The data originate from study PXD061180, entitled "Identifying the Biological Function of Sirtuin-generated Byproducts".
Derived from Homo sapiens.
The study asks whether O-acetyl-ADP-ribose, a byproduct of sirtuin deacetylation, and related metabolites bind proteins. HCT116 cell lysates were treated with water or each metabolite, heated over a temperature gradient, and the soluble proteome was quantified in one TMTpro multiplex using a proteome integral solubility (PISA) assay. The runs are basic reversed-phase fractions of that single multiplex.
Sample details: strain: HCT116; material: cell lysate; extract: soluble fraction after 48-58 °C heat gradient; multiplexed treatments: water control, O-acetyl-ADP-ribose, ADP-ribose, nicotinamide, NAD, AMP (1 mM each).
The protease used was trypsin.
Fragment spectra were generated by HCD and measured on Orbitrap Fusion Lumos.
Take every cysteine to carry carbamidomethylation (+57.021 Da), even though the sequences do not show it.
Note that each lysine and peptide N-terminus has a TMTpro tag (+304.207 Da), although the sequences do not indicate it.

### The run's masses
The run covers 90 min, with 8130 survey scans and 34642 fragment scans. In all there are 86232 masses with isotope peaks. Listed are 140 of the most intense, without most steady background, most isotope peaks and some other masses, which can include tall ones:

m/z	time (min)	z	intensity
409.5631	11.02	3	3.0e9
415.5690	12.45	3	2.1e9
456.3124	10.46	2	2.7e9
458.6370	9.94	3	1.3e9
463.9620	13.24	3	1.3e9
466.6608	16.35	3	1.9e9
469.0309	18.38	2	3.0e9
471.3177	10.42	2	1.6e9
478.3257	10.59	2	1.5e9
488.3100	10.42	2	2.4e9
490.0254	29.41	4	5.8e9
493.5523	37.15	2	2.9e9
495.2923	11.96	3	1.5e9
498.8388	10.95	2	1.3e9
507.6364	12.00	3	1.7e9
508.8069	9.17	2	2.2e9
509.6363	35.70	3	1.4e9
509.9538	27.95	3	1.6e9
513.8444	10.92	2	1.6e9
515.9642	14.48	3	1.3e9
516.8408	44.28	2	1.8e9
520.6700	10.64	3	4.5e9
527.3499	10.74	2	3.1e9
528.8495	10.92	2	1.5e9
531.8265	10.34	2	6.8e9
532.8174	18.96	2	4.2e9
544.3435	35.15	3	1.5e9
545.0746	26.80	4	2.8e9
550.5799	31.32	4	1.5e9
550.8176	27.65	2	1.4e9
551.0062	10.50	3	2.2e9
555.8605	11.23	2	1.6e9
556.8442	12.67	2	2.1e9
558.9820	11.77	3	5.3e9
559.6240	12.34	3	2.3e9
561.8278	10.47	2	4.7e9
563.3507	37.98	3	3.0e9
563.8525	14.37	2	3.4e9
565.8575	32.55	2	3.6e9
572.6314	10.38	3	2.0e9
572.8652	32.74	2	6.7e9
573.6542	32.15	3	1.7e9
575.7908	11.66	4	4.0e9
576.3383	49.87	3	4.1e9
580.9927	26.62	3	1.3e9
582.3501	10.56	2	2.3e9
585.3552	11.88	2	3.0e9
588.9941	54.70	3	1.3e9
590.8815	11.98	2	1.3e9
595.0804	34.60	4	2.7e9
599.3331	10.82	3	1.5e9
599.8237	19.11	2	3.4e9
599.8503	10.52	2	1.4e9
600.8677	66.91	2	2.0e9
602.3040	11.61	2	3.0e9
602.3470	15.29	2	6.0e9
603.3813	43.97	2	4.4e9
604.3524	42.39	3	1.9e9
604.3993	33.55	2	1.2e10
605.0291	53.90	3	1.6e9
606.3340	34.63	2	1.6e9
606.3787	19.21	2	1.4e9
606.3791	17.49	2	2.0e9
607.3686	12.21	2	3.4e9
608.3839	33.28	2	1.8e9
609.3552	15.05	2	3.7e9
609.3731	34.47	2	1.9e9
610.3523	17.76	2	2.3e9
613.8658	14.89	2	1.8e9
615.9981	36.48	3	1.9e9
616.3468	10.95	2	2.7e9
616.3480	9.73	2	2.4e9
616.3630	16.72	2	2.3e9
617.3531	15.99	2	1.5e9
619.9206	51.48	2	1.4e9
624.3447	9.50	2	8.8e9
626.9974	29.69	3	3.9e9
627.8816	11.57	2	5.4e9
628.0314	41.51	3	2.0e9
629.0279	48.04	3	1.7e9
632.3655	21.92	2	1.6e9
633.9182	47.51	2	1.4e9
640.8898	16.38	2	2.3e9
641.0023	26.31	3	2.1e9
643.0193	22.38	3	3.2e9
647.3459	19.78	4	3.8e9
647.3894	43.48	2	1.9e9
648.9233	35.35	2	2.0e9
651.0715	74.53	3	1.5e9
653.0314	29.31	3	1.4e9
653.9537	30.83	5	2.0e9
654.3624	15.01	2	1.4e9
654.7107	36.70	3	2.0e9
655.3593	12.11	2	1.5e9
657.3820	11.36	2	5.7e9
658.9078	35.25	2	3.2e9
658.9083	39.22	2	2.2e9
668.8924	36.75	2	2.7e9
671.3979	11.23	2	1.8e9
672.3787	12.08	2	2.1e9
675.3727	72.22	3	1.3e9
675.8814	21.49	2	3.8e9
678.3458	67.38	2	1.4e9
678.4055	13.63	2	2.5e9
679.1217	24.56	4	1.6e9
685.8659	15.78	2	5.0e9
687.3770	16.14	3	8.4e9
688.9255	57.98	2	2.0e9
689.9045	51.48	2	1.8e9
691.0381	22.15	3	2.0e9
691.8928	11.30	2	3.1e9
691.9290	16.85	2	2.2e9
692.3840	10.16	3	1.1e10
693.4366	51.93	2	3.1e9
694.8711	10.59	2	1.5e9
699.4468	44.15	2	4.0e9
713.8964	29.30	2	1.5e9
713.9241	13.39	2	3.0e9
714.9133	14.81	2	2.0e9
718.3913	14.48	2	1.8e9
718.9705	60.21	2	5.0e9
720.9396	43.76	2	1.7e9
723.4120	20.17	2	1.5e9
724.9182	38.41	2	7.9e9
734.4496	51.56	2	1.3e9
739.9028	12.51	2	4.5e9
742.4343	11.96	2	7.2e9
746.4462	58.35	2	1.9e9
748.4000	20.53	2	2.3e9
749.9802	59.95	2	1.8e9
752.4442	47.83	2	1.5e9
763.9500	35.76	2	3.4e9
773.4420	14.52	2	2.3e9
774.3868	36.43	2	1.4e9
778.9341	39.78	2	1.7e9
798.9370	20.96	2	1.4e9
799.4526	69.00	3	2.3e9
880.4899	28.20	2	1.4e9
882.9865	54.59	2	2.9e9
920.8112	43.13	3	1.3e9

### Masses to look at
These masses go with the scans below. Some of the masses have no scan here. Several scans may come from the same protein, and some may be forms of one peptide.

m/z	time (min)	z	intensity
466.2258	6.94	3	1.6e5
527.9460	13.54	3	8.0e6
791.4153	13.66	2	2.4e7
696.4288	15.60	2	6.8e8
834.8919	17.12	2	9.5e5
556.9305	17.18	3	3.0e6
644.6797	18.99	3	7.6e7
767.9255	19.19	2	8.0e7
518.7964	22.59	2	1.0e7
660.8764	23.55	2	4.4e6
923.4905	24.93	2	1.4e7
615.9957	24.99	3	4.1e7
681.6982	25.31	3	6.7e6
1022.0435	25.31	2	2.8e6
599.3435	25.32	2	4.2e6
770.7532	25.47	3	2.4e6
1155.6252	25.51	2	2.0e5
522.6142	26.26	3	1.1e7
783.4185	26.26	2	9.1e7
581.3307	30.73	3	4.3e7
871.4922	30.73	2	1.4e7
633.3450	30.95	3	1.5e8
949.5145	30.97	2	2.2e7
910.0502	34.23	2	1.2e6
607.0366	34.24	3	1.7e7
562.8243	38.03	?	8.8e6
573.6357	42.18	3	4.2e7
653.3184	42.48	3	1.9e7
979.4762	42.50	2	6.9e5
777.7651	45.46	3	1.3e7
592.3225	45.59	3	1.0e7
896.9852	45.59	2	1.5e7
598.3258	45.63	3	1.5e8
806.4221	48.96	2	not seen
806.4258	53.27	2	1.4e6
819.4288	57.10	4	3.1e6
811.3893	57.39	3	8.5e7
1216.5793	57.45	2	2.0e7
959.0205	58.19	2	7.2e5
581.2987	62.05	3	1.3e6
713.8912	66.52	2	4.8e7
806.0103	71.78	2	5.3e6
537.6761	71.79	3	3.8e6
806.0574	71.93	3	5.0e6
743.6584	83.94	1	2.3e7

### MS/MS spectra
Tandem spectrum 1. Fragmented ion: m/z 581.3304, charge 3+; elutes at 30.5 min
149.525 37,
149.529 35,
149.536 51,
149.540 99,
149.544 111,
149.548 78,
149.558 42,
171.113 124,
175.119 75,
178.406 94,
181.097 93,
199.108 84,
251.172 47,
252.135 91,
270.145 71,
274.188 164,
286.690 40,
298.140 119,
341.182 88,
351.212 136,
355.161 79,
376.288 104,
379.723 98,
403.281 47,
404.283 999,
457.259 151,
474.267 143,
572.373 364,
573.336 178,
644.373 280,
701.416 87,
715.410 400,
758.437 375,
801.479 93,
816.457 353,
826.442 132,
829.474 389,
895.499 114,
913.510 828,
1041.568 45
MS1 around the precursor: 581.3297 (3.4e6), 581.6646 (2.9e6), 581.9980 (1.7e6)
Ions assigned: 175.119 y(1)+, 274.188 y(2)+, 474.267 y(4)+, 573.336 y(5)+, 644.373 y(6)+, 715.410 y(7)+, 816.457 y(8)+, 913.510 y(9)+, 457.259 y(9)++, 1041.568 y(11)+, 404.283 b(1)+, 572.373 b(3)+, 701.416 b(4)+, 758.437 b(5)+, 829.474 b(6)+, 895.499 y(9)-H2O+, 376.288 a(1)+, 801.479 a(6)+, 171.113 internal AV, 181.097 internal PT-H2O, 199.108 internal PT, 252.135 internal APT-H2O, 270.145 internal APT, 298.140 internal PAE, 341.182 internal APTA, 355.161 internal PAEG
Suggested sequence: VPAEGAPTAAVAEVR
Conf.: 99%
Next best: none close
Source protein: RNA polymerase II subunit A C-terminal domain phosphatase (CTDP1, Q9Y5B0)

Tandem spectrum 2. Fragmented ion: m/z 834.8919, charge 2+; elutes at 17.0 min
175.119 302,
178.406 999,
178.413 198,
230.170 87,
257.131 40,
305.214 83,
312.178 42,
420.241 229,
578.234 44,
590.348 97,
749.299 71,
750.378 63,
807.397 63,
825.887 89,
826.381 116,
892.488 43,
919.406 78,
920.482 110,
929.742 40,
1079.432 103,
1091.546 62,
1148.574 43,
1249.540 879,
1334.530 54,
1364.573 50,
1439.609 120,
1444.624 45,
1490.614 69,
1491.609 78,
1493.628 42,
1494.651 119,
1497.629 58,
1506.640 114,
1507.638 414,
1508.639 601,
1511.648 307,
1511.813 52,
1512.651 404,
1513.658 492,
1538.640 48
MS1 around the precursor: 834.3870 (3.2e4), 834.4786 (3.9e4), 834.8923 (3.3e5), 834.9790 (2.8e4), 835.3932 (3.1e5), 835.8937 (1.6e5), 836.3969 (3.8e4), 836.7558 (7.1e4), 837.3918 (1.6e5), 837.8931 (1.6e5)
Ions assigned: 175.119 y(1)+, 578.234 y(5)+, 749.299 y(7)+, 919.406 y(9)+, 1079.432 y(10)+, 1249.540 y(12)+, 420.241 b(1)+, 590.348 b(3)+, 750.378 b(4)+, 807.397 b(5)+, 920.482 b(6)+, 1091.546 b(8)+, 1148.574 b(9)+, 1494.651 b(12)+, 892.488 a(6)+, 825.887 parent-H2O++, 826.381 parent-NH3++, 305.214 whole tag
Suggested sequence: DGLCGLGNGCADR
Conf.: 99%
Next best: none close
Source protein: RNA polymerase II subunit A C-terminal domain phosphatase (CTDP1, Q9Y5B0)

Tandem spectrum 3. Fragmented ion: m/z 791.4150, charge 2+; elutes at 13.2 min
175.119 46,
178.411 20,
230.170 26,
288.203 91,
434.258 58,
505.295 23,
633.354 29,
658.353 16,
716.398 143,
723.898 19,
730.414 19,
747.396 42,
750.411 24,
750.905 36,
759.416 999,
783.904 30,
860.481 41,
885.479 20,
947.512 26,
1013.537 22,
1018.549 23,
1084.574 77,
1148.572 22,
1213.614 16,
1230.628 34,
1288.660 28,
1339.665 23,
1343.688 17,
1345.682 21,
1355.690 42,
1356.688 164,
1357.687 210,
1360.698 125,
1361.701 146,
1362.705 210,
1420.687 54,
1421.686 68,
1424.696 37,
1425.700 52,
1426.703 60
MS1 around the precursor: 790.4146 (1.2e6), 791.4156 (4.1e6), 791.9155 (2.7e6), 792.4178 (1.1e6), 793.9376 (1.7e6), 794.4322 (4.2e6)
Ions assigned: 175.119 y(1)+, 288.203 y(2)+, 1148.572 y(10)+, 434.258 b(1)+, 505.295 b(2)+, 633.354 b(3)+, 747.396 b(4)+, 860.481 b(5)+, 947.512 b(6)+, 1018.549 b(7)+, 658.353 y(6)-CH4SO+, 885.479 y(8)-CH4SO+, 1013.537 y(9)-CH4SO+, 1084.574 y(10)-CH4SO+, 1230.628 b(9)-CH4SO+, 759.416 parent-CH4SO++
Suggested sequence: EAQNLSAM(+15.99)EIR
Conf.: 90%
Next best: none close
Source protein: Isoleucine--tRNA ligase, mitochondrial (IARS2, Q9NSE4)

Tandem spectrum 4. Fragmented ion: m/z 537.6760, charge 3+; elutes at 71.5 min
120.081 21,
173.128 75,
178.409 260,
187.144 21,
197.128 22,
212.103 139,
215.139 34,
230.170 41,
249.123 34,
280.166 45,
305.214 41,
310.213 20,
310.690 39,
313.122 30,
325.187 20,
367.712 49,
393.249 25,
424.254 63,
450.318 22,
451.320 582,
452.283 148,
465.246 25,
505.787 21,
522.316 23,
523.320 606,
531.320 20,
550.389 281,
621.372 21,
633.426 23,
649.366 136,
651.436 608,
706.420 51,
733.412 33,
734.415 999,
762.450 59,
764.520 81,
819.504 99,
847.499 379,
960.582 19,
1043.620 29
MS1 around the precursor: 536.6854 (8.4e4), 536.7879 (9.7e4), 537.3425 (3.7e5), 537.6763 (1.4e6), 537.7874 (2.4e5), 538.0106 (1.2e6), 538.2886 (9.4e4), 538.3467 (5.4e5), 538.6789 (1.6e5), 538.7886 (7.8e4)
Ions assigned: 451.320 y(1)+, 550.389 y(2)+, 651.436 y(3)+, 764.520 y(4)+, 452.283 b(1)+, 523.320 b(2)+, 734.415 b(4)+, 847.499 b(5)+, 960.582 b(6)+, 633.426 y(3)-H2O+, 1043.620 b(7)-H2O+, 706.420 a(4)+, 819.504 a(5)+, 187.144 internal IT-CO, 197.128 internal IT-H2O, 212.103 internal PN, 215.139 internal IT, 325.187 internal PNL, 120.081 imm(F), 305.214 whole tag
Suggested sequence: FAPNLITVK
Conf.: 99%
Next best: none close
Source protein: RNA polymerase II subunit A C-terminal domain phosphatase (CTDP1, Q9Y5B0)

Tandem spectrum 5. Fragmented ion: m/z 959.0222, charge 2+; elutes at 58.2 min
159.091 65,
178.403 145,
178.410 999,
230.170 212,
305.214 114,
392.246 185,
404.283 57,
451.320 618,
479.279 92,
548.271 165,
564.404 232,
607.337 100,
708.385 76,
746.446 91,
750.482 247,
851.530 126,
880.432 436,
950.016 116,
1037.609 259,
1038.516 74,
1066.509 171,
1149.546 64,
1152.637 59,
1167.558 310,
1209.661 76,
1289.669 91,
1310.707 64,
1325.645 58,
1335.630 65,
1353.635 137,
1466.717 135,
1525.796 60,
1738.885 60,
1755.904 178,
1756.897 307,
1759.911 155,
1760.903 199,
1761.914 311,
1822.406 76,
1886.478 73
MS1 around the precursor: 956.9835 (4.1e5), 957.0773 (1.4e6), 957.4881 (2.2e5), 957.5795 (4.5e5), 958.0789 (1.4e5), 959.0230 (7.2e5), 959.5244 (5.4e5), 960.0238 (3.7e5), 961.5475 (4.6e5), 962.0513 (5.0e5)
Ions assigned: 451.320 y(1)+, 564.404 y(2)+, 750.482 y(3)+, 851.530 y(4)+, 1037.609 y(5)+, 1152.637 y(6)+, 1209.661 y(7)+, 1310.707 y(8)+, 1525.796 y(10)+, 392.246 b(1)+, 479.279 b(2)+, 607.337 b(3)+, 708.385 b(4)+, 880.432 b(6)+, 1066.509 b(7)+, 1167.558 b(8)+, 1353.635 b(9)+, 1466.717 b(10)+, 1149.546 b(8)-H2O+, 1335.630 b(9)-H2O+, 1038.516 a(7)+, 1325.645 a(9)+, 950.016 parent-H2O++, 159.091 imm(W), 305.214 whole tag
Suggested sequence: SSQTGDWTWLK
Conf.: 99%
Next best: none close
Source protein: Erythroid differentiation-related factor 1 (EDRF1, Q3B7T1)

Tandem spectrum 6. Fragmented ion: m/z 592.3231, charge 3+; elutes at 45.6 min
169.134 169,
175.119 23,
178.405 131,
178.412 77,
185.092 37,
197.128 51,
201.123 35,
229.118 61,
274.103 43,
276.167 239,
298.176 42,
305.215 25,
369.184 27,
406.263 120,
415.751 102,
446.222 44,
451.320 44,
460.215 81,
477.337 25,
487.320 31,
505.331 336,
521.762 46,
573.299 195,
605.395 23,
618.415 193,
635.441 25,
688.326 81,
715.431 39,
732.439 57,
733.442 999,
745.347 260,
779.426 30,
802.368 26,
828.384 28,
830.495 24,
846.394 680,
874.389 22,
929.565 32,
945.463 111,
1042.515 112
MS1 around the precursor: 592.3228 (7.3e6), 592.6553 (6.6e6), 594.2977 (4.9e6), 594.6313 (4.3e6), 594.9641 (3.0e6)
Ions assigned: 175.119 y(1)+, 276.167 y(2)+, 460.215 y(4)+, 573.299 y(5)+, 688.326 y(6)+, 745.347 y(7)+, 846.394 y(8)+, 945.463 y(9)+, 1042.515 y(10)+, 521.762 y(10)++, 406.263 b(1)+, 505.331 b(2)+, 618.415 b(3)+, 733.442 b(4)+, 830.495 b(5)+, 929.565 b(6)+, 828.384 y(8)-H2O+, 487.320 b(2)-H2O+, 715.431 b(4)-H2O+, 477.337 a(2)+, 169.134 internal PV-CO, 197.128 internal PV, 201.123 internal VT, 229.118 internal LD, 274.103 internal TGD, 298.176 internal PVT, 305.215 whole tag
Suggested sequence: TVLDPVTGDLSD(-18.01)TR
Conf.: 50%
Next best: TVLDPVTGDLS(-18.01)DTR - 40%
Source protein: Splicing factor 3B subunit 3 (SF3B3, Q15393)

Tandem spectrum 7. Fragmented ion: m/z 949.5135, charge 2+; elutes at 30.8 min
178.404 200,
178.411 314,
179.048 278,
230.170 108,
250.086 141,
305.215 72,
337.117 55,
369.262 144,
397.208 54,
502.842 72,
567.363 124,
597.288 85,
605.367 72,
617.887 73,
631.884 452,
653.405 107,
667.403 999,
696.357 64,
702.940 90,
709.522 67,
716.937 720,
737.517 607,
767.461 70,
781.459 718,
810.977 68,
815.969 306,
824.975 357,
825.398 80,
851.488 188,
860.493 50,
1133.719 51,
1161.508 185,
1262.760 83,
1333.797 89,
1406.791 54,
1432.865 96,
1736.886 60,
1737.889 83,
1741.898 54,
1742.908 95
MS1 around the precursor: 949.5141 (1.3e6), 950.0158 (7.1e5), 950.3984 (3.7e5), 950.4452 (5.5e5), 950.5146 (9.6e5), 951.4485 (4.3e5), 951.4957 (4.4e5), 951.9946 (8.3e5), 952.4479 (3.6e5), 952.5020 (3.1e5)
Ions assigned: 179.048 y(1)+, 250.086 y(2)+, 337.117 y(3)+, 1161.508 y(11)+, 737.517 b(1)+, 1133.719 b(5)+, 1262.760 b(6)+, 631.884 b(6)++, 1333.797 b(7)+, 667.403 b(7)++, 1432.865 b(8)+, 716.937 b(8)++, 781.459 b(9)++, 824.975 b(10)++, 860.493 b(11)++, 815.969 b(10)-H2O++, 851.488 b(11)-H2O++, 709.522 a(1)+, 397.208 internal PGLE, 597.288 internal PGLEEA, 305.215 whole tag
Suggested sequence: KPGLEEAVESAC
Conf.: 99%
Next best: none close
Source protein: Isoleucine--tRNA ligase, mitochondrial (IARS2, Q9NSE4)

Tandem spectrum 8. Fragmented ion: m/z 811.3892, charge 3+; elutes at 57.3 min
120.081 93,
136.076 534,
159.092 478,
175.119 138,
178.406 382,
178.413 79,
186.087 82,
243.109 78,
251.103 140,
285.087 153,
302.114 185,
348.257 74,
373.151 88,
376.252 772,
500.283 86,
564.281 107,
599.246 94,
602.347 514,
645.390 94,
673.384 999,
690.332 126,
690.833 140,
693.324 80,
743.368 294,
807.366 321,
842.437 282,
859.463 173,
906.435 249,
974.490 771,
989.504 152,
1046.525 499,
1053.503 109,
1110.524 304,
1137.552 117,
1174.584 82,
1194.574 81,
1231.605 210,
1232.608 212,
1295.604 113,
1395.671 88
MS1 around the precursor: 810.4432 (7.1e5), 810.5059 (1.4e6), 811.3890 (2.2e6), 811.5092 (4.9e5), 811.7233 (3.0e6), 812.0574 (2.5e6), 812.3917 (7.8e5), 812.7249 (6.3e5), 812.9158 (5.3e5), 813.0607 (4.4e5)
Ions assigned: 175.119 y(1)+, 564.281 y(4)+, 693.324 y(5)+, 807.366 y(6)+, 906.435 y(7)+, 1053.503 y(8)+, 1110.524 y(9)+, 1295.604 y(11)+, 376.252 b(1)+, 602.347 b(3)+, 673.384 b(4)+, 859.463 b(5)+, 974.490 b(6)+, 1137.552 b(7)+, 1194.574 b(8)+, 500.283 y(4)-CH4SO+, 743.368 y(6)-CH4SO+, 842.437 y(7)-CH4SO+, 989.504 y(8)-CH4SO+, 1046.525 y(9)-CH4SO+, 1174.584 y(10)-CH4SO+, 1231.605 y(11)-CH4SO+, 348.257 a(1)+, 645.390 a(4)+, 186.087 internal GQ, 243.109 internal GQG, 302.114 internal WD, 373.151 internal AWD, 599.246 internal PEAWD, 120.081 imm(F), 136.076 imm(Y), 159.092 imm(W), 1232.608 y(11)-CH4SO+ isotope
Suggested sequence: APEAWDYGQGFVNEEM(+15.99)IR
Conf.: 99%
Next best: none close
Source protein: NADH-cytochrome b5 reductase 3 (CYB5R3, P00387)

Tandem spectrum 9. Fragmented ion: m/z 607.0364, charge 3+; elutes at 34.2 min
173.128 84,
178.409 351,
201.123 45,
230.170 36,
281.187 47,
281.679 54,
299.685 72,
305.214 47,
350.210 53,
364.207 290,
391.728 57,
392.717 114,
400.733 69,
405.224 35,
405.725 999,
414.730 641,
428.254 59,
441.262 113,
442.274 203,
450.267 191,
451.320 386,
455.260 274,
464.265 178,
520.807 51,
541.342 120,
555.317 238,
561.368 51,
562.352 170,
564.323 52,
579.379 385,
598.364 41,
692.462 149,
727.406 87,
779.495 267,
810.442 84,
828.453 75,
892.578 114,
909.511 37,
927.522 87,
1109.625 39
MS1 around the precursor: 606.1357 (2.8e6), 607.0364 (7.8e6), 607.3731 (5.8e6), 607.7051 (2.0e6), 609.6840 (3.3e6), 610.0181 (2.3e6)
Ions assigned: 451.320 y(1)+, 579.379 y(2)+, 692.462 y(3)+, 779.495 y(4)+, 892.578 y(5)+, 442.274 b(1)+, 541.342 b(2)+, 598.364 b(3)+, 299.685 b(3)++, 727.406 b(4)+, 364.207 b(4)++, 828.453 b(5)+, 414.730 b(5)++, 927.522 b(6)+, 464.265 b(6)++, 520.807 b(7)++, 564.323 b(8)++, 561.368 y(2)-H2O+, 562.352 y(2)-NH3+, 281.679 y(2)-NH3++, 810.442 b(5)-H2O+, 405.725 b(5)-H2O++, 909.511 b(6)-H2O+, 455.260 b(6)-H2O++, 1109.625 b(8)-H2O+, 555.317 b(8)-H2O++, 173.128 internal TV-CO, 201.123 internal TV, 305.214 whole tag
Suggested sequence: HVGETVLSLQK
Conf.: 99%
Next best: none close
Source protein: Splicing factor 3B subunit 3 (SF3B3, Q15393)

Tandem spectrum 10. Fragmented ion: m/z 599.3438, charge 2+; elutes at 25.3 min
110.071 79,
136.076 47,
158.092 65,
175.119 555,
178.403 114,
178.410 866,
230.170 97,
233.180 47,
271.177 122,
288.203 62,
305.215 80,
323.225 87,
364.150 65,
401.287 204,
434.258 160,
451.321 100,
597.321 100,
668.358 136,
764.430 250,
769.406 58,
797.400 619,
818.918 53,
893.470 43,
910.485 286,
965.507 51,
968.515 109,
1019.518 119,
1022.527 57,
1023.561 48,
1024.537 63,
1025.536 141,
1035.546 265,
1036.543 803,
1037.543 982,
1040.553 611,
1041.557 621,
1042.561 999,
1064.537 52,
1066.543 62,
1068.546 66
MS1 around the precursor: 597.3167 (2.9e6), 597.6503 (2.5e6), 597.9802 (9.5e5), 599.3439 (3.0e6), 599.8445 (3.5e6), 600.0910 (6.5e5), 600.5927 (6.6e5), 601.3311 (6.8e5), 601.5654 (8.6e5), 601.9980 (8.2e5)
Ions assigned: 175.119 y(1)+, 288.203 y(2)+, 401.287 y(3)+, 764.430 y(6)+, 434.258 b(1)+, 597.321 b(2)+, 668.358 b(3)+, 797.400 b(4)+, 910.485 b(5)+, 1023.561 b(6)+, 158.092 y(1)-NH3+, 271.177 y(2)-NH3+, 769.406 a(4)+, 364.150 internal YAE, 136.076 imm(Y), 305.215 whole tag
Suggested sequence: EYAEIIR
Conf.: 99%
Next best: none close
Source protein: Ubiquitin-conjugating enzyme E2 R2 (UBE2R2, Q712K3)

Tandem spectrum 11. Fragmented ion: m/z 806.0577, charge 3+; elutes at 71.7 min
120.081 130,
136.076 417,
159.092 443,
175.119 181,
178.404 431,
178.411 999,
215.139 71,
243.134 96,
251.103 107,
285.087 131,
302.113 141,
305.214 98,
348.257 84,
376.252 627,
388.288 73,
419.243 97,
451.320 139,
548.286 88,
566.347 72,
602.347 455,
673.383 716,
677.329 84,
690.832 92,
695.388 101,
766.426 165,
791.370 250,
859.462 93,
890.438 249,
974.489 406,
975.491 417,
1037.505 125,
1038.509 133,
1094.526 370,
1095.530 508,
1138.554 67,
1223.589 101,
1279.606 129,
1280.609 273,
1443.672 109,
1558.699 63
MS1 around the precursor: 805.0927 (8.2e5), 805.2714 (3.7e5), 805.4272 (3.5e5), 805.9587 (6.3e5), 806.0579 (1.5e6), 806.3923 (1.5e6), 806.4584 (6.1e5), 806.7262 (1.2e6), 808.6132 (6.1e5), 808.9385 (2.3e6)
Against scan 8, the neutral mass is about 15.99 Da lighter. The peaks in common include that scan's b(1)+, b(3)+, b(4)+, b(5)+, b(6)+ and y(1)+. Moved by the same mass: that scan's y(4)+ to 548.286, y(5)+ to 677.329, y(6)+ to 791.370, y(7)+ to 890.438, y(8)+ to 1037.505.
Ions assigned: 175.119 y(1)+, 419.243 y(3)+, 548.286 y(4)+, 677.329 y(5)+, 791.370 y(6)+, 890.438 y(7)+, 1037.505 y(8)+, 1094.526 y(9)+, 1279.606 y(11)+, 376.252 b(1)+, 602.347 b(3)+, 673.383 b(4)+, 859.462 b(5)+, 974.489 b(6)+, 348.257 a(1)+, 302.113 internal WD, 120.081 imm(F), 136.076 imm(Y), 159.092 imm(W), 305.214 whole tag, 975.491 b(6)+ isotope, 1038.509 y(8)+ isotope
Suggested sequence: APEAWDYGQGFVNEEMIR
Conf.: 99%
Next best: none close
Source protein: NADH-cytochrome b5 reductase 3 (CYB5R3, P00387)

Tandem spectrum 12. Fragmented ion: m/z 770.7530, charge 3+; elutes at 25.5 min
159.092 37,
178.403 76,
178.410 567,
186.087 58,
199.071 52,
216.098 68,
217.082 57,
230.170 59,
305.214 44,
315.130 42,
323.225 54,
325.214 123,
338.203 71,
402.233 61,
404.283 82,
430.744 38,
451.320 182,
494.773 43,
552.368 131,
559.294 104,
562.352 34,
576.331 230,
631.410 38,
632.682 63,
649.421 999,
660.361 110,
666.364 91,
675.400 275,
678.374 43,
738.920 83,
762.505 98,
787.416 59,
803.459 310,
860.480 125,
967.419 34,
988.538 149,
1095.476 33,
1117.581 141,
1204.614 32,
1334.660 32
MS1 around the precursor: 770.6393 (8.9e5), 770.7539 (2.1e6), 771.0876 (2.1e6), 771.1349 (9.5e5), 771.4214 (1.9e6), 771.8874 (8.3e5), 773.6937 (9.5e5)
Ions assigned: 451.320 y(1)+, 552.368 y(2)+, 649.421 y(3)+, 325.214 y(3)++, 762.505 y(4)+, 404.283 b(1)+, 576.331 b(3)+, 675.400 b(4)+, 803.459 b(5)+, 860.480 b(6)+, 988.538 b(7)+, 1117.581 b(8)+, 1204.614 b(9)+, 631.410 y(3)-H2O+, 186.087 internal QG, 199.071 internal ES-H2O, 216.098 internal SQ, 217.082 internal ES, 315.130 internal GQE, 305.214 whole tag
Suggested sequence: VGDVQGQESESQLPTK
Conf.: 99%
Next best: none close
Source protein: Deubiquitinating protein VCPIP1 (VCPIP1, Q96JH7)

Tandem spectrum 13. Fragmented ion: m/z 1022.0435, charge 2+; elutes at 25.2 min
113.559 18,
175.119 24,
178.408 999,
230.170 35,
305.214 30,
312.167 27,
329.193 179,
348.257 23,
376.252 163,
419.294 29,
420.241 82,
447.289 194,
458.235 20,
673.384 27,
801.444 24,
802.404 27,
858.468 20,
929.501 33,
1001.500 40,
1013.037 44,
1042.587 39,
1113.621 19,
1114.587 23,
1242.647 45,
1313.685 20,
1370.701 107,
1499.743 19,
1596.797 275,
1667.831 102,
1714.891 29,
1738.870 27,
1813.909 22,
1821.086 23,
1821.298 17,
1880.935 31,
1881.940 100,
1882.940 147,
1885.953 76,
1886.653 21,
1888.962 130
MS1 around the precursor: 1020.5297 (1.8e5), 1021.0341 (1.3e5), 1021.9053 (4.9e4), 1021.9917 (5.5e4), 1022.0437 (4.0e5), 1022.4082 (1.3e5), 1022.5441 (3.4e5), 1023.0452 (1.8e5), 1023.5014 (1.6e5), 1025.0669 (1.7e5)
Ions assigned: 175.119 y(1)+, 329.193 y(3)+, 458.235 y(4)+, 802.404 y(8)+, 1001.500 y(10)+, 1114.587 y(11)+, 1242.647 y(13)+, 1313.685 y(14)+, 1370.701 y(15)+, 1499.743 y(16)+, 1596.797 y(17)+, 1667.831 y(18)+, 376.252 b(1)+, 447.289 b(2)+, 673.384 b(4)+, 801.444 b(6)+, 858.468 b(7)+, 929.501 b(8)+, 1042.587 b(9)+, 1113.621 b(10)+, 1714.891 b(16)+, 312.167 y(3)-NH3+, 348.257 a(1)+, 419.294 a(2)+, 1013.037 parent-H2O++, 305.214 whole tag
Suggested sequence: AAPEGAGALAQGSSLEPGR
Conf.: 99%
Next best: none close
Source protein: RNA polymerase II subunit A C-terminal domain phosphatase (CTDP1, Q9Y5B0)

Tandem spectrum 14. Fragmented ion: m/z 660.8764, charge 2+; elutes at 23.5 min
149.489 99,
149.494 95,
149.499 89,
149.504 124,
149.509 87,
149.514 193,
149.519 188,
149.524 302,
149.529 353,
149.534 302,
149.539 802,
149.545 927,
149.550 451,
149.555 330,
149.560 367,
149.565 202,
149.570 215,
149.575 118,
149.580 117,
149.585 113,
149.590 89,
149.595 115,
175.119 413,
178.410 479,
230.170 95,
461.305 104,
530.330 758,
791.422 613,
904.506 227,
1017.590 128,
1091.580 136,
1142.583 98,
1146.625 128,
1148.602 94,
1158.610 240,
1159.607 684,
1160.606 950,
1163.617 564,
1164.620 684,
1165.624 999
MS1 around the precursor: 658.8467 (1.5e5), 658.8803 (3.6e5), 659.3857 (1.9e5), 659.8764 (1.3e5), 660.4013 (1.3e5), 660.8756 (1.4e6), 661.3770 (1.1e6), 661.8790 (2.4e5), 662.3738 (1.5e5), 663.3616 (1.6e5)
Ions assigned: 175.119 y(1)+, 530.330 y(4)+, 461.305 b(2)+, 791.422 b(5)+, 904.506 b(6)+, 1017.590 b(7)+, 1146.625 b(8)+
Suggested sequence: GVSQDLLER
Conf.: 99%
Next best: none close
Source protein: DNA replication factor Cdt1 (CDT1, Q9H211)

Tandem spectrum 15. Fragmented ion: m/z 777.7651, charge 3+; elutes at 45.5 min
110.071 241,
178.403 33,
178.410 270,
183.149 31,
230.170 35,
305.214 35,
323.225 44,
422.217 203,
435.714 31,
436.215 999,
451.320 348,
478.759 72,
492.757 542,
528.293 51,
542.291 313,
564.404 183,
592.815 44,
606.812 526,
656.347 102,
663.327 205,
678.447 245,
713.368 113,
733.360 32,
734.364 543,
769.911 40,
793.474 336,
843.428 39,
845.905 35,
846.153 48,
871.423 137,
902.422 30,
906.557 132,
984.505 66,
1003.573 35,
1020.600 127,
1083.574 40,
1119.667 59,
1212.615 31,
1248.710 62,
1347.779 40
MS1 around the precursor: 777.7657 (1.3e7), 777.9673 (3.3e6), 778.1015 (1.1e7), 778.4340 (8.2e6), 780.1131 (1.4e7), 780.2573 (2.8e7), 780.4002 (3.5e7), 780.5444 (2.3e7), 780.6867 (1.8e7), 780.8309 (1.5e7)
Ions assigned: 451.320 y(1)+, 564.404 y(2)+, 678.447 y(3)+, 793.474 y(4)+, 906.557 y(5)+, 1020.600 y(6)+, 1119.667 y(7)+, 1248.710 y(8)+, 1347.779 y(9)+, 663.327 b(3)+, 734.364 b(4)+, 871.423 b(5)+, 436.215 b(5)++, 984.505 b(6)+, 492.757 b(6)++, 1083.574 b(7)+, 542.291 b(7)++, 1212.615 b(8)+, 606.812 b(8)++, 656.347 b(9)++, 713.368 b(10)++, 769.911 b(11)++, 1003.573 y(6)-NH3+, 843.428 a(5)+, 110.071 imm(H), 305.214 whole tag
Suggested sequence: ENDAHLVEVNLN(+0.98)NIK
Conf.: 95%
Next best: none close
Source protein: Tropomodulin-3 (TMOD3, Q9NYL9)

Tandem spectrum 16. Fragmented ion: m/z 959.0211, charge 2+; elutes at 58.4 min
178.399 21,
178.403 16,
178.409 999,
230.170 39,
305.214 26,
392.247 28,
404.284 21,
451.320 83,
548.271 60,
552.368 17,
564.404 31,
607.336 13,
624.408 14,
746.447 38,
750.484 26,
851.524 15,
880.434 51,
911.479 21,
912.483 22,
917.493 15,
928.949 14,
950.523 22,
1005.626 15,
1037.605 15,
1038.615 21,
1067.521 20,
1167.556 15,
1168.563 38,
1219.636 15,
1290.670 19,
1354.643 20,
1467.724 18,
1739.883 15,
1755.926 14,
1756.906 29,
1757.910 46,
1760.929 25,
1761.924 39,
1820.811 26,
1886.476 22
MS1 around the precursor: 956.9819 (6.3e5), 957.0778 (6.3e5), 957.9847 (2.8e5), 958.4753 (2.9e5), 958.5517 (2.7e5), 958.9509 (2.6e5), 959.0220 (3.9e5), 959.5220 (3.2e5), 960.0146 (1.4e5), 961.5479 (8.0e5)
Same precursor as scan 5 and at about the same time. The peaks in common include scan 5's b(3)+, b(6)+, b(8)+, y(1)+, y(2)+, y(3)+, y(4)+ and y(5)+.
Ions assigned: 451.320 y(1)+, 564.404 y(2)+, 750.484 y(3)+, 851.524 y(4)+, 1037.605 y(5)+, 392.247 b(1)+, 607.336 b(3)+, 880.434 b(6)+, 1167.556 b(8)+, 305.214 whole tag
Suggested sequence: SSQTGDWTWLK
Conf.: 90%
Next best: none close
Source protein: Erythroid differentiation-related factor 1 (EDRF1, Q3B7T1)

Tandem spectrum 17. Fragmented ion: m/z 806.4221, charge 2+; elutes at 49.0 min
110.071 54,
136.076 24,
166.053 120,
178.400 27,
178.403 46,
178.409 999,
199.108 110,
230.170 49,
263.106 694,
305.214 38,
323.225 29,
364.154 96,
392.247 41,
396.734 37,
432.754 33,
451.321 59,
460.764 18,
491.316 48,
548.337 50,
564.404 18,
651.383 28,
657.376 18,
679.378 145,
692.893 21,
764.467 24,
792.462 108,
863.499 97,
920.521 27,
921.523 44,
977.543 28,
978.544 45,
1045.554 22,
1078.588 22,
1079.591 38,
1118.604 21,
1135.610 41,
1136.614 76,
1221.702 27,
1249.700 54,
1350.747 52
Ions assigned: 166.053 y(1)+, 263.106 y(2)+, 364.154 y(3)+, 392.247 b(1)+, 491.316 b(2)+, 548.337 b(3)+, 679.378 b(4)+, 792.462 b(5)+, 863.499 b(6)+, 920.521 b(7)+, 977.543 b(8)+, 1078.588 b(9)+, 1135.610 b(10)+, 199.108 y(2)-CH4SO+, 651.383 a(4)+, 764.467 a(5)+, 305.214 whole tag
Suggested sequence: SVGMIAGGTGITPM(+15.99)
Conf.: 99%
Next best: none close
Source protein: NADH-cytochrome b5 reductase 3 (CYB5R3, P00387)

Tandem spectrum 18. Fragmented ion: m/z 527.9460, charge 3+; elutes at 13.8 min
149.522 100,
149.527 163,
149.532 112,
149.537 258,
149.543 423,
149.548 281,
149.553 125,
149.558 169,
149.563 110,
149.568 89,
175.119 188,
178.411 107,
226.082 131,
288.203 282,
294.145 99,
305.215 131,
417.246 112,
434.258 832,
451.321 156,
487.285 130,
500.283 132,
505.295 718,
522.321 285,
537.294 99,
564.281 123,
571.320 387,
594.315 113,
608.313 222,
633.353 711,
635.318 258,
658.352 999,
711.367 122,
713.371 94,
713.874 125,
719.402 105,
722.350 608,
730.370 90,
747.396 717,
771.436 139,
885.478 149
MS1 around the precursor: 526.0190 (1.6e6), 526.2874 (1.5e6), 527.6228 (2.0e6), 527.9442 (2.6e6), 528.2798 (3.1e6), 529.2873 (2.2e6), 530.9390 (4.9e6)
The same neutral mass as scan 3, at another charge. The peaks in common include scan 3's b(1)+, b(2)+, b(3)+, b(4)+, y(1)+ and y(2)+.
Ions assigned: 175.119 y(1)+, 288.203 y(2)+, 417.246 y(3)+, 564.281 y(4)+, 635.318 y(5)+, 722.350 y(6)+, 434.258 b(1)+, 505.295 b(2)+, 633.353 b(3)+, 747.396 b(4)+, 500.283 y(4)-CH4SO+, 571.320 y(5)-CH4SO+, 658.352 y(6)-CH4SO+, 771.436 y(7)-CH4SO+, 885.478 y(8)-CH4SO+, 487.285 b(2)-H2O+, 730.370 b(4)-NH3+, 719.402 a(4)+, 305.215 whole tag
Suggested sequence: EAQNLSAM(+15.99)EIR
Conf.: 99%
Next best: none close
Source protein: Isoleucine--tRNA ligase, mitochondrial (IARS2, Q9NSE4)

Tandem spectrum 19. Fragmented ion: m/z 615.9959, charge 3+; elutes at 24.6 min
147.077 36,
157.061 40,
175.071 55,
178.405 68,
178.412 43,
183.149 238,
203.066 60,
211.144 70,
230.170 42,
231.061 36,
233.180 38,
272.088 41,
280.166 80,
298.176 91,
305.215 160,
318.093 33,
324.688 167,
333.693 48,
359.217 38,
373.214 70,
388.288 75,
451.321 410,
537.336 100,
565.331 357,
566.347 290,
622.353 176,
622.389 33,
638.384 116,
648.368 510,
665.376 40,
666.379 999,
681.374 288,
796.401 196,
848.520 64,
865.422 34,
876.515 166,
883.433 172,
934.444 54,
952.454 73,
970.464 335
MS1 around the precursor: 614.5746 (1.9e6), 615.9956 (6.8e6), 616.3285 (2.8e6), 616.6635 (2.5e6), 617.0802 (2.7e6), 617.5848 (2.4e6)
Ions assigned: 451.321 y(1)+, 566.347 y(2)+, 681.374 y(3)+, 796.401 y(4)+, 883.433 y(5)+, 970.464 y(6)+, 565.331 b(2)+, 666.379 b(3)+, 876.515 b(5)+, 865.422 y(5)-H2O+, 952.454 y(6)-H2O+, 648.368 b(3)-H2O+, 537.336 a(2)+, 638.384 a(3)+, 848.520 a(5)+, 147.077 internal SS-CO, 157.061 internal SS-H2O, 175.071 internal SS, 183.149 internal PI-CO, 203.066 internal SD, 211.144 internal PI, 231.061 internal DD, 280.166 internal PIS-H2O, 298.176 internal PIS, 318.093 internal SDD, 305.215 whole tag
Suggested sequence: PYTPISSDDDK
Conf.: 99%
Next best: none close
Source protein: NADH-cytochrome b5 reductase 3 (CYB5R3, P00387)

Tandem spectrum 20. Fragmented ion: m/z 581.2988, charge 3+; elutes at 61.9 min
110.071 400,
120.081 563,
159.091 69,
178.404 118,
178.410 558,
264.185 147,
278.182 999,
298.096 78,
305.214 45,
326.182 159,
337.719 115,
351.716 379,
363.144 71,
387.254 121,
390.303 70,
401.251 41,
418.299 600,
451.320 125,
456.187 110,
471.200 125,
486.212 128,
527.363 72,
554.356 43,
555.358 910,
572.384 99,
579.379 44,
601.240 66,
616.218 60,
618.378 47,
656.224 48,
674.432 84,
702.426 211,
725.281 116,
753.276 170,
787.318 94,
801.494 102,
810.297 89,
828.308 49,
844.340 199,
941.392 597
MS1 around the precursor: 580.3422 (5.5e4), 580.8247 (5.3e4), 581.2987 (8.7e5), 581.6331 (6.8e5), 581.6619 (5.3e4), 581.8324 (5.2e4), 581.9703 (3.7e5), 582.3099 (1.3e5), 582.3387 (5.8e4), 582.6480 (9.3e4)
Ions assigned: 326.182 y(3)+, 486.212 y(4)+, 601.240 y(5)+, 787.318 y(6)+, 844.340 y(7)+, 941.392 y(8)+, 471.200 y(8)++, 418.299 b(1)+, 555.358 b(2)+, 278.182 b(2)++, 702.426 b(3)+, 351.716 b(3)++, 801.494 b(4)+, 401.251 b(4)++, 390.303 a(1)+, 527.363 a(2)+, 674.432 a(3)+, 298.096 internal CH, 456.187 internal PGWD, 616.218 internal PGWDC, 753.276 internal PGWDCH, 110.071 imm(H), 120.081 imm(F), 159.091 imm(W), 305.214 whole tag
Suggested sequence: IHFVPGWDCHGL
Conf.: 99%
Next best: none close
Source protein: Isoleucine--tRNA ligase, mitochondrial (IARS2, Q9NSE4)

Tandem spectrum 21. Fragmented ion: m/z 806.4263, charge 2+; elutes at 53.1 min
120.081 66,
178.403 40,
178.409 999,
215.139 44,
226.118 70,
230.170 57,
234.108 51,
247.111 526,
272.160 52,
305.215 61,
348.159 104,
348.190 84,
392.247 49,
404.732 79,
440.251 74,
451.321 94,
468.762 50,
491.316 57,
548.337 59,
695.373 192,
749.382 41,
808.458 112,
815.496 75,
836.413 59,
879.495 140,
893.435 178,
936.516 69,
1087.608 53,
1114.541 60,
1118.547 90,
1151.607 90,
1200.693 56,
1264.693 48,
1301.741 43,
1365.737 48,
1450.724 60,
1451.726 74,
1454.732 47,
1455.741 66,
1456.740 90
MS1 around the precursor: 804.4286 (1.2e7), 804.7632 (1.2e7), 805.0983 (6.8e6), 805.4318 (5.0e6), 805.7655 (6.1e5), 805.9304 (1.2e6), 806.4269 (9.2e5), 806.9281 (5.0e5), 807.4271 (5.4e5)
Same precursor as scan 17, but 4 min later. A modification may sit on another residue here, which would move the fragments between the two sites. Recurring here: scan 17's b(1)+, b(2)+ and b(3)+.
Ions assigned: 247.111 y(2)+, 348.159 y(3)+, 392.247 b(1)+, 491.316 b(2)+, 548.337 b(3)+, 695.373 b(4)+, 808.458 b(5)+, 879.495 b(6)+, 936.516 b(7)+, 1151.607 b(10)+, 1264.693 b(11)+, 1365.737 b(12)+, 815.496 b(6)-CH4SO+, 1087.608 b(10)-CH4SO+, 1200.693 b(11)-CH4SO+, 1301.741 b(12)-CH4SO+, 272.160 internal TGI, 305.215 whole tag
Suggested sequence: SVGM(+15.99)IAGGTGITPM
Conf.: 99%
Next best: none close
Source protein: NADH-cytochrome b5 reductase 3 (CYB5R3, P00387)

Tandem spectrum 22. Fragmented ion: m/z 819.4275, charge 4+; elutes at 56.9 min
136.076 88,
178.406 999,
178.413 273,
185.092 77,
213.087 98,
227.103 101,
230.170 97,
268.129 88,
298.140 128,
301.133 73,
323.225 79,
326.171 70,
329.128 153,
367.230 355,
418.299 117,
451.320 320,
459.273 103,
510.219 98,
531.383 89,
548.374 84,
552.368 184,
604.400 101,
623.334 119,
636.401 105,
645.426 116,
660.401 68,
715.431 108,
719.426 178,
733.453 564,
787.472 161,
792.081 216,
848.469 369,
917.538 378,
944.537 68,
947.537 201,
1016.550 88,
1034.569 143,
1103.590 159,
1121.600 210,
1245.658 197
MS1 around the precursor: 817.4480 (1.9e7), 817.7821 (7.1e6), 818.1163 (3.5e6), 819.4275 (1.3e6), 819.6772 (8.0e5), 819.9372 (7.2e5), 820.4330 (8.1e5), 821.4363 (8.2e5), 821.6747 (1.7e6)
Ions assigned: 451.320 y(1)+, 636.401 y(3)+, 733.453 y(4)+, 367.230 y(4)++, 917.538 y(6)+, 459.273 y(6)++, 1245.658 y(9)+, 623.334 y(9)++, 418.299 b(1)+, 604.400 b(3)+, 719.426 b(4)+, 848.469 b(5)+, 947.537 b(6)+, 1034.569 b(7)+, 1121.600 b(8)+, 1016.550 b(7)-H2O+, 1103.590 b(8)-H2O+, 185.092 internal SP, 213.087 internal PD, 227.103 internal PE, 298.140 internal PEA, 326.171 internal PDI, 329.128 internal PAC, 510.219 internal PEAPD
Suggested sequence: LSVDEVSSPSTPEAPDIPACPSPGQK with an M+1 precursor
Conf.: 90%
Next best: none close
Source protein: DNA replication factor Cdt1 (CDT1, Q9H211)

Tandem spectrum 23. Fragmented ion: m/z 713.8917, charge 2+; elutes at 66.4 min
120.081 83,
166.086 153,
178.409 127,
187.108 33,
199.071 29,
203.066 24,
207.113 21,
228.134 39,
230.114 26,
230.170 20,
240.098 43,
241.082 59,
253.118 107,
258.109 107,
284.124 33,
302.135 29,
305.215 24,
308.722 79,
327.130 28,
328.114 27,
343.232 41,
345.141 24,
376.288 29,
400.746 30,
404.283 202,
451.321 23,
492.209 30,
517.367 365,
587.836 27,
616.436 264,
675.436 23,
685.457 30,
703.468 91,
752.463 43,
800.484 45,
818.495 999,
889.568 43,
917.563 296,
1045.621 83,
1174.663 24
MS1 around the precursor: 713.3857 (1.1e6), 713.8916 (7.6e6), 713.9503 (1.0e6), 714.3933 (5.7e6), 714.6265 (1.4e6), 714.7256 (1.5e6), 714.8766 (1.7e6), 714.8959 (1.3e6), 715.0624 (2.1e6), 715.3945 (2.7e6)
Ions assigned: 166.086 y(1)+, 253.118 y(2)+, 404.283 b(1)+, 517.367 b(2)+, 616.436 b(3)+, 703.468 b(4)+, 818.495 b(5)+, 917.563 b(6)+, 1045.621 b(7)+, 1174.663 b(8)+, 492.209 y(4)-H2O+, 685.457 b(4)-H2O+, 800.484 b(5)-H2O+, 376.288 a(1)+, 889.568 a(6)+, 187.108 internal VS, 203.066 internal SD, 228.134 internal VQ, 230.114 internal QE-CO, 240.098 internal QE-H2O, 258.109 internal QE, 284.124 internal VSD-H2O, 302.135 internal VSD, 327.130 internal QES-H2O, 345.141 internal QES, 120.081 imm(F), 305.215 whole tag
Suggested sequence: VIVSDVQESF
Conf.: 99%
Next best: none close
Source protein: Splicing factor 3B subunit 3 (SF3B3, Q15393)

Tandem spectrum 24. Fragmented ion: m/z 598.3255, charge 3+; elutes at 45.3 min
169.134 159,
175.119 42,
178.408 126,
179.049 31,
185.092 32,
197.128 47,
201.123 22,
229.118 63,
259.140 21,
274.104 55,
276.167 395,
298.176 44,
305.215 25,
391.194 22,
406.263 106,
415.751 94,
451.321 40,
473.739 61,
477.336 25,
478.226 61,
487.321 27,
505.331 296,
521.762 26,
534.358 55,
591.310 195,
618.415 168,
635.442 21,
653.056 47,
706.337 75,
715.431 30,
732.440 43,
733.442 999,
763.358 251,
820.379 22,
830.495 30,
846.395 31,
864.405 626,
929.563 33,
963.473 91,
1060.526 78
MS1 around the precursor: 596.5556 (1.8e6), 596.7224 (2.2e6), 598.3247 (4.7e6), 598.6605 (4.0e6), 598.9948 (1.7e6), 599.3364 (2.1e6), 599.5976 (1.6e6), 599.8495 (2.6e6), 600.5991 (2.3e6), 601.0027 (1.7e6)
Ions assigned: 175.119 y(1)+, 276.167 y(2)+, 391.194 y(3)+, 478.226 y(4)+, 591.310 y(5)+, 706.337 y(6)+, 763.358 y(7)+, 864.405 y(8)+, 963.473 y(9)+, 1060.526 y(10)+, 406.263 b(1)+, 505.331 b(2)+, 618.415 b(3)+, 733.442 b(4)+, 830.495 b(5)+, 929.563 b(6)+, 259.140 y(2)-NH3+, 846.395 y(8)-H2O+, 521.762 y(10)-H2O++, 487.321 b(2)-H2O+, 715.431 b(4)-H2O+, 477.336 a(2)+, 169.134 internal PV-CO, 197.128 internal PV, 201.123 internal VT, 229.118 internal LD, 274.104 internal TGD, 298.176 internal PVT, 305.215 whole tag
Suggested sequence: TVLDPVTGDLSDTR
Conf.: 99%
Next best: none close
Source protein: Splicing factor 3B subunit 3 (SF3B3, Q15393)

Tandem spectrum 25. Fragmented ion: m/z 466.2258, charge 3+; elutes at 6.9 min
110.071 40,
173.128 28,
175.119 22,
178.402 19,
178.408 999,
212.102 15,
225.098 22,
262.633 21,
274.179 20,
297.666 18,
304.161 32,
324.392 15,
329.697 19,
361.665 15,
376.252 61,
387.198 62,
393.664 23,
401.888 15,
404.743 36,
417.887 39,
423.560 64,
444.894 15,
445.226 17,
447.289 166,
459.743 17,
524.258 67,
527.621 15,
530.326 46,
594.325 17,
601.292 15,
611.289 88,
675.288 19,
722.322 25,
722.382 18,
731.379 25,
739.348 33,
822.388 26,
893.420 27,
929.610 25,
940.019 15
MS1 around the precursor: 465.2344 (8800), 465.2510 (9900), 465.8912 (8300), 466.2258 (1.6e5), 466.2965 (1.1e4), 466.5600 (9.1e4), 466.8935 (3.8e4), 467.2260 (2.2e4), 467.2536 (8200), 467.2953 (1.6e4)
Ions assigned: 175.119 y(1)+, 304.161 y(2)+, 675.288 y(5)+, 376.252 b(1)+, 447.289 b(2)+, 594.325 b(3)+, 722.382 b(4)+, 387.198 y(3)-CH4SO+, 524.258 y(4)-CH4SO+, 611.289 y(5)-CH4SO+, 739.348 y(6)-CH4SO+, 393.664 y(6)-NH3++, 530.326 b(3)-CH4SO+, 444.894 parent-CH4SO+++, 110.071 imm(H), 445.226 parent-CH4SO+++ isotope
Suggested sequence: AAM(+15.99)QSHM(+15.99)ER
Conf.: 99%
Next best: none close
Source protein: Probable inactive tRNA-specific adenosine deaminase-like protein 3 (ADAT3, Q96EY9)

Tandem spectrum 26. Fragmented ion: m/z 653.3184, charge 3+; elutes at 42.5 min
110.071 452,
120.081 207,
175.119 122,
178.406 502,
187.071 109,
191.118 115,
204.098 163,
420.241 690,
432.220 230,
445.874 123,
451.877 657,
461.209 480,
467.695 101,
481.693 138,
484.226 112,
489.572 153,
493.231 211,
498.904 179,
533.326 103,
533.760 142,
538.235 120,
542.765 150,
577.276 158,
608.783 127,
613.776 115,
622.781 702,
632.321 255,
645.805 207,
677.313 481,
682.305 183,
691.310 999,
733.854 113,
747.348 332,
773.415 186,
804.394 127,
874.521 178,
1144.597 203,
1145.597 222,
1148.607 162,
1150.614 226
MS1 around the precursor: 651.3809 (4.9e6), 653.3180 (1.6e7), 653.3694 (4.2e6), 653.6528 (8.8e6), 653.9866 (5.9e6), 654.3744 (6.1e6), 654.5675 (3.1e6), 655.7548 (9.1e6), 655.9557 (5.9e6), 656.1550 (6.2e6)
Ions assigned: 204.098 y(2)+, 420.241 b(1)+, 632.321 b(3)+, 747.348 b(4)+, 493.231 b(6)++, 542.765 b(7)++, 622.781 b(8)++, 691.310 b(9)++, 804.394 b(11)++, 187.071 y(2)-NH3+, 484.226 b(6)-H2O++, 533.760 b(7)-H2O++, 613.776 b(8)-H2O++, 682.305 b(9)-H2O++, 110.071 imm(H), 120.081 imm(F)
Suggested sequence: DPDDHTVCHLLFAN
Conf.: 99%
Next best: none close
Source protein: NADH-cytochrome b5 reductase 3 (CYB5R3, P00387)

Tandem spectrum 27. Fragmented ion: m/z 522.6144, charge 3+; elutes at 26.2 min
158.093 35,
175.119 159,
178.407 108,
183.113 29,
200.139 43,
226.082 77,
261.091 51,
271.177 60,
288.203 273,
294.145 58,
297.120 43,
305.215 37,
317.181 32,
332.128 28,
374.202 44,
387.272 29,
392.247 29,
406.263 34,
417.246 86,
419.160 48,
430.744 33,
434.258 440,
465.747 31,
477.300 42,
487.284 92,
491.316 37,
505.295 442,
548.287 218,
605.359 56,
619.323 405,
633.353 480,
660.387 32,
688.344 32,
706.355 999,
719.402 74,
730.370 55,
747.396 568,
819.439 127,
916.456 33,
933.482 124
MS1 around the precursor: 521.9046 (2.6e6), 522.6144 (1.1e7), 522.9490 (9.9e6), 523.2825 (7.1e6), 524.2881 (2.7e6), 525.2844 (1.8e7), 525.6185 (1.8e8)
Against scan 3, this peptide measures about 15.99 Da lighter. Shared peaks include that scan's b(1)+, b(2)+, b(3)+, b(4)+, y(1)+ and y(2)+.
Ions assigned: 175.119 y(1)+, 288.203 y(2)+, 417.246 y(3)+, 548.287 y(4)+, 619.323 y(5)+, 706.355 y(6)+, 819.439 y(7)+, 933.482 y(8)+, 434.258 b(1)+, 505.295 b(2)+, 633.353 b(3)+, 747.396 b(4)+, 158.093 y(1)-NH3+, 271.177 y(2)-NH3+, 688.344 y(6)-H2O+, 916.456 y(8)-NH3+, 487.284 b(2)-H2O+, 730.370 b(4)-NH3+, 406.263 a(1)+, 477.300 a(2)+, 605.359 a(3)+, 719.402 a(4)+, 261.091 internal ME, 332.128 internal AME, 419.160 internal SAME, 305.215 whole tag
Suggested sequence: EAQNLSAMEIR
Conf.: 99%
Next best: none close
Source protein: Isoleucine--tRNA ligase, mitochondrial (IARS2, Q9NSE4)

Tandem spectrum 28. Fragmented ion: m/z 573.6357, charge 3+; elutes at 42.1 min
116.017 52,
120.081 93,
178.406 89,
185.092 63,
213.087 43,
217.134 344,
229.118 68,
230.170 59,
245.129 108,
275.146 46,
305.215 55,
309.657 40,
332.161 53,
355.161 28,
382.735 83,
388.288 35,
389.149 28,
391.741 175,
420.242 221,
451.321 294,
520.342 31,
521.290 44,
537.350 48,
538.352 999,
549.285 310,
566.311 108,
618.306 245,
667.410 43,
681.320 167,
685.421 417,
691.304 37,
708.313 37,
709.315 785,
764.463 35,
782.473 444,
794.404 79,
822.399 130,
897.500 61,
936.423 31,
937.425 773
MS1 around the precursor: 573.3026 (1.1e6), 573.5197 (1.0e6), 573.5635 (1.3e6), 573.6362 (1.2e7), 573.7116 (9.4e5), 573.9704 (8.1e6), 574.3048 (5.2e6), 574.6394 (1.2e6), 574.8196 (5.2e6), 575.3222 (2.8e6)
Ions assigned: 451.321 y(1)+, 538.352 y(2)+, 685.421 y(3)+, 782.473 y(4)+, 391.741 y(4)++, 897.500 y(5)+, 420.242 b(1)+, 549.285 b(2)+, 709.315 b(3)+, 822.399 b(4)+, 937.425 b(5)+, 520.342 y(2)-H2O+, 667.410 y(3)-H2O+, 764.463 y(4)-H2O+, 382.735 y(4)-H2O++, 691.304 b(3)-H2O+, 521.290 a(2)+, 681.320 a(3)+, 794.404 a(4)+, 185.092 internal DP-CO, 213.087 internal DP, 217.134 internal PF-CO, 229.118 internal ID, 245.129 internal PF, 332.161 internal PFS, 389.149 internal CID, 120.081 imm(F), 305.215 whole tag
Suggested sequence: DECIDPFSK
Conf.: 99%
Next best: none close
Source protein: RNA polymerase II subunit A C-terminal domain phosphatase (CTDP1, Q9Y5B0)

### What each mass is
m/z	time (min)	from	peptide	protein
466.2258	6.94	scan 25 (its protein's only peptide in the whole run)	AAM(+15.99)QSHM(+15.99)ER	ADAT3 (rests on one peptide)
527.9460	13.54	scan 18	EAQNLSAM(+15.99)EIR	IARS2
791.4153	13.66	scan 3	EAQNLSAM(+15.99)EIR	IARS2
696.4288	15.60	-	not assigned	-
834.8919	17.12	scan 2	DGLCGLGNGCADR	CTDP1
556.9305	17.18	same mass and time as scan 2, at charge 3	DGLCGLGNGCADR	CTDP1
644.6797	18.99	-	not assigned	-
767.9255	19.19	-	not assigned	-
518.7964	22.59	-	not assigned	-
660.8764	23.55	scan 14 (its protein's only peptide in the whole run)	GVSQDLLER	CDT1 (rests on one peptide)
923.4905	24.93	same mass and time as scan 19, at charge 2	PYTPISSDDDK	CYB5R3
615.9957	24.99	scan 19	PYTPISSDDDK	CYB5R3
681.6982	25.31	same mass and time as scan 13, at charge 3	AAPEGAGALAQGSSLEPGR	CTDP1
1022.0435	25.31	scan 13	AAPEGAGALAQGSSLEPGR	CTDP1
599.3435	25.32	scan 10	EYAEIIR	UBE2R2
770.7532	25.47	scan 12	VGDVQGQESESQLPTK	VCPIP1
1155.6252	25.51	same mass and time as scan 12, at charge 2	VGDVQGQESESQLPTK	VCPIP1
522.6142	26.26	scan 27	EAQNLSAMEIR	IARS2
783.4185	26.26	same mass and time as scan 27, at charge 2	EAQNLSAMEIR	IARS2
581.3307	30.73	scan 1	VPAEGAPTAAVAEVR	CTDP1
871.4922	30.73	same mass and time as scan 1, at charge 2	VPAEGAPTAAVAEVR	CTDP1
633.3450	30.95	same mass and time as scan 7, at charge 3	KPGLEEAVESAC	IARS2
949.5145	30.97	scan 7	KPGLEEAVESAC	IARS2
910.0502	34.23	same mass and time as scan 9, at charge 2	HVGETVLSLQK	SF3B3
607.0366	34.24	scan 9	HVGETVLSLQK	SF3B3
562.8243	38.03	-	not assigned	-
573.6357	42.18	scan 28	DECIDPFSK	CTDP1
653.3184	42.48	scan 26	DPDDHTVCHLLFAN	CYB5R3
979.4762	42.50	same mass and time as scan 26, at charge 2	DPDDHTVCHLLFAN	CYB5R3
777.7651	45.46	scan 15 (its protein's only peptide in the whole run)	ENDAHLVEVNLN(+0.98)NIK	TMOD3 (rests on one peptide)
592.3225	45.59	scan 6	TVLDPVTGDLSD(-18.01)TR (site uncertain)	SF3B3
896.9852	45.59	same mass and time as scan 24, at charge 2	TVLDPVTGDLSDTR	SF3B3
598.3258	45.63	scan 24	TVLDPVTGDLSDTR	SF3B3
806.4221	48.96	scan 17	SVGMIAGGTGITPM(+15.99)	CYB5R3
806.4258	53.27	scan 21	SVGM(+15.99)IAGGTGITPM	CYB5R3
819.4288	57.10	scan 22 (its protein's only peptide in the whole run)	LSVDEVSSPSTPEAPDIPACPSPGQK with an M+1 precursor	CDT1 (rests on one peptide)
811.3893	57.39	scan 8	APEAWDYGQGFVNEEM(+15.99)IR	CYB5R3
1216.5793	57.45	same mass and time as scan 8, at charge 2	APEAWDYGQGFVNEEM(+15.99)IR	CYB5R3
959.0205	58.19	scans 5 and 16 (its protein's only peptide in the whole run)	SSQTGDWTWLK	EDRF1 (rests on one peptide)
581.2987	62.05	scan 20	IHFVPGWDCHGL	IARS2
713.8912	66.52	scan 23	VIVSDVQESF	SF3B3
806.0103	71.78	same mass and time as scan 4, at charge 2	FAPNLITVK	CTDP1
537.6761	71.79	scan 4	FAPNLITVK	CTDP1
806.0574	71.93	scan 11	APEAWDYGQGFVNEEMIR	CYB5R3
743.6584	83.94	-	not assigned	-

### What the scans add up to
- Scans 1, 2, 4, 13 and 28: 5 peptides of RNA polymerase II subunit A C-terminal domain phosphatase (CTDP1, Q9Y5B0). These scans cover residues 9-23, 275-283, 310-318, 489-507 and 539-551 of its 961 residues.
- Scans 3, 7, 18, 20 and 27: 3 peptides of Isoleucine--tRNA ligase, mitochondrial (IARS2, Q9NSE4). These scans cover residues 147-158, 171-181 and 872-883 of its 1012 residues.
- Scans 6, 9, 23 and 24: 3 peptides of Splicing factor 3B subunit 3 (SF3B3, Q15393). These scans cover residues 677-690, 1000-1009 and 1096-1106 of its 1217 residues.
- Scans 8, 11, 17, 19, 21 and 26: 4 peptides of NADH-cytochrome b5 reductase 3 (CYB5R3, P00387). These scans cover residues 93-103, 174-187, 197-210 and 242-259 of its 301 residues.
- Scans 14 and 22: 2 peptides of DNA replication factor Cdt1 (CDT1, Q9H211). These scans cover residues 72-97 and 417-425 of its 546 residues.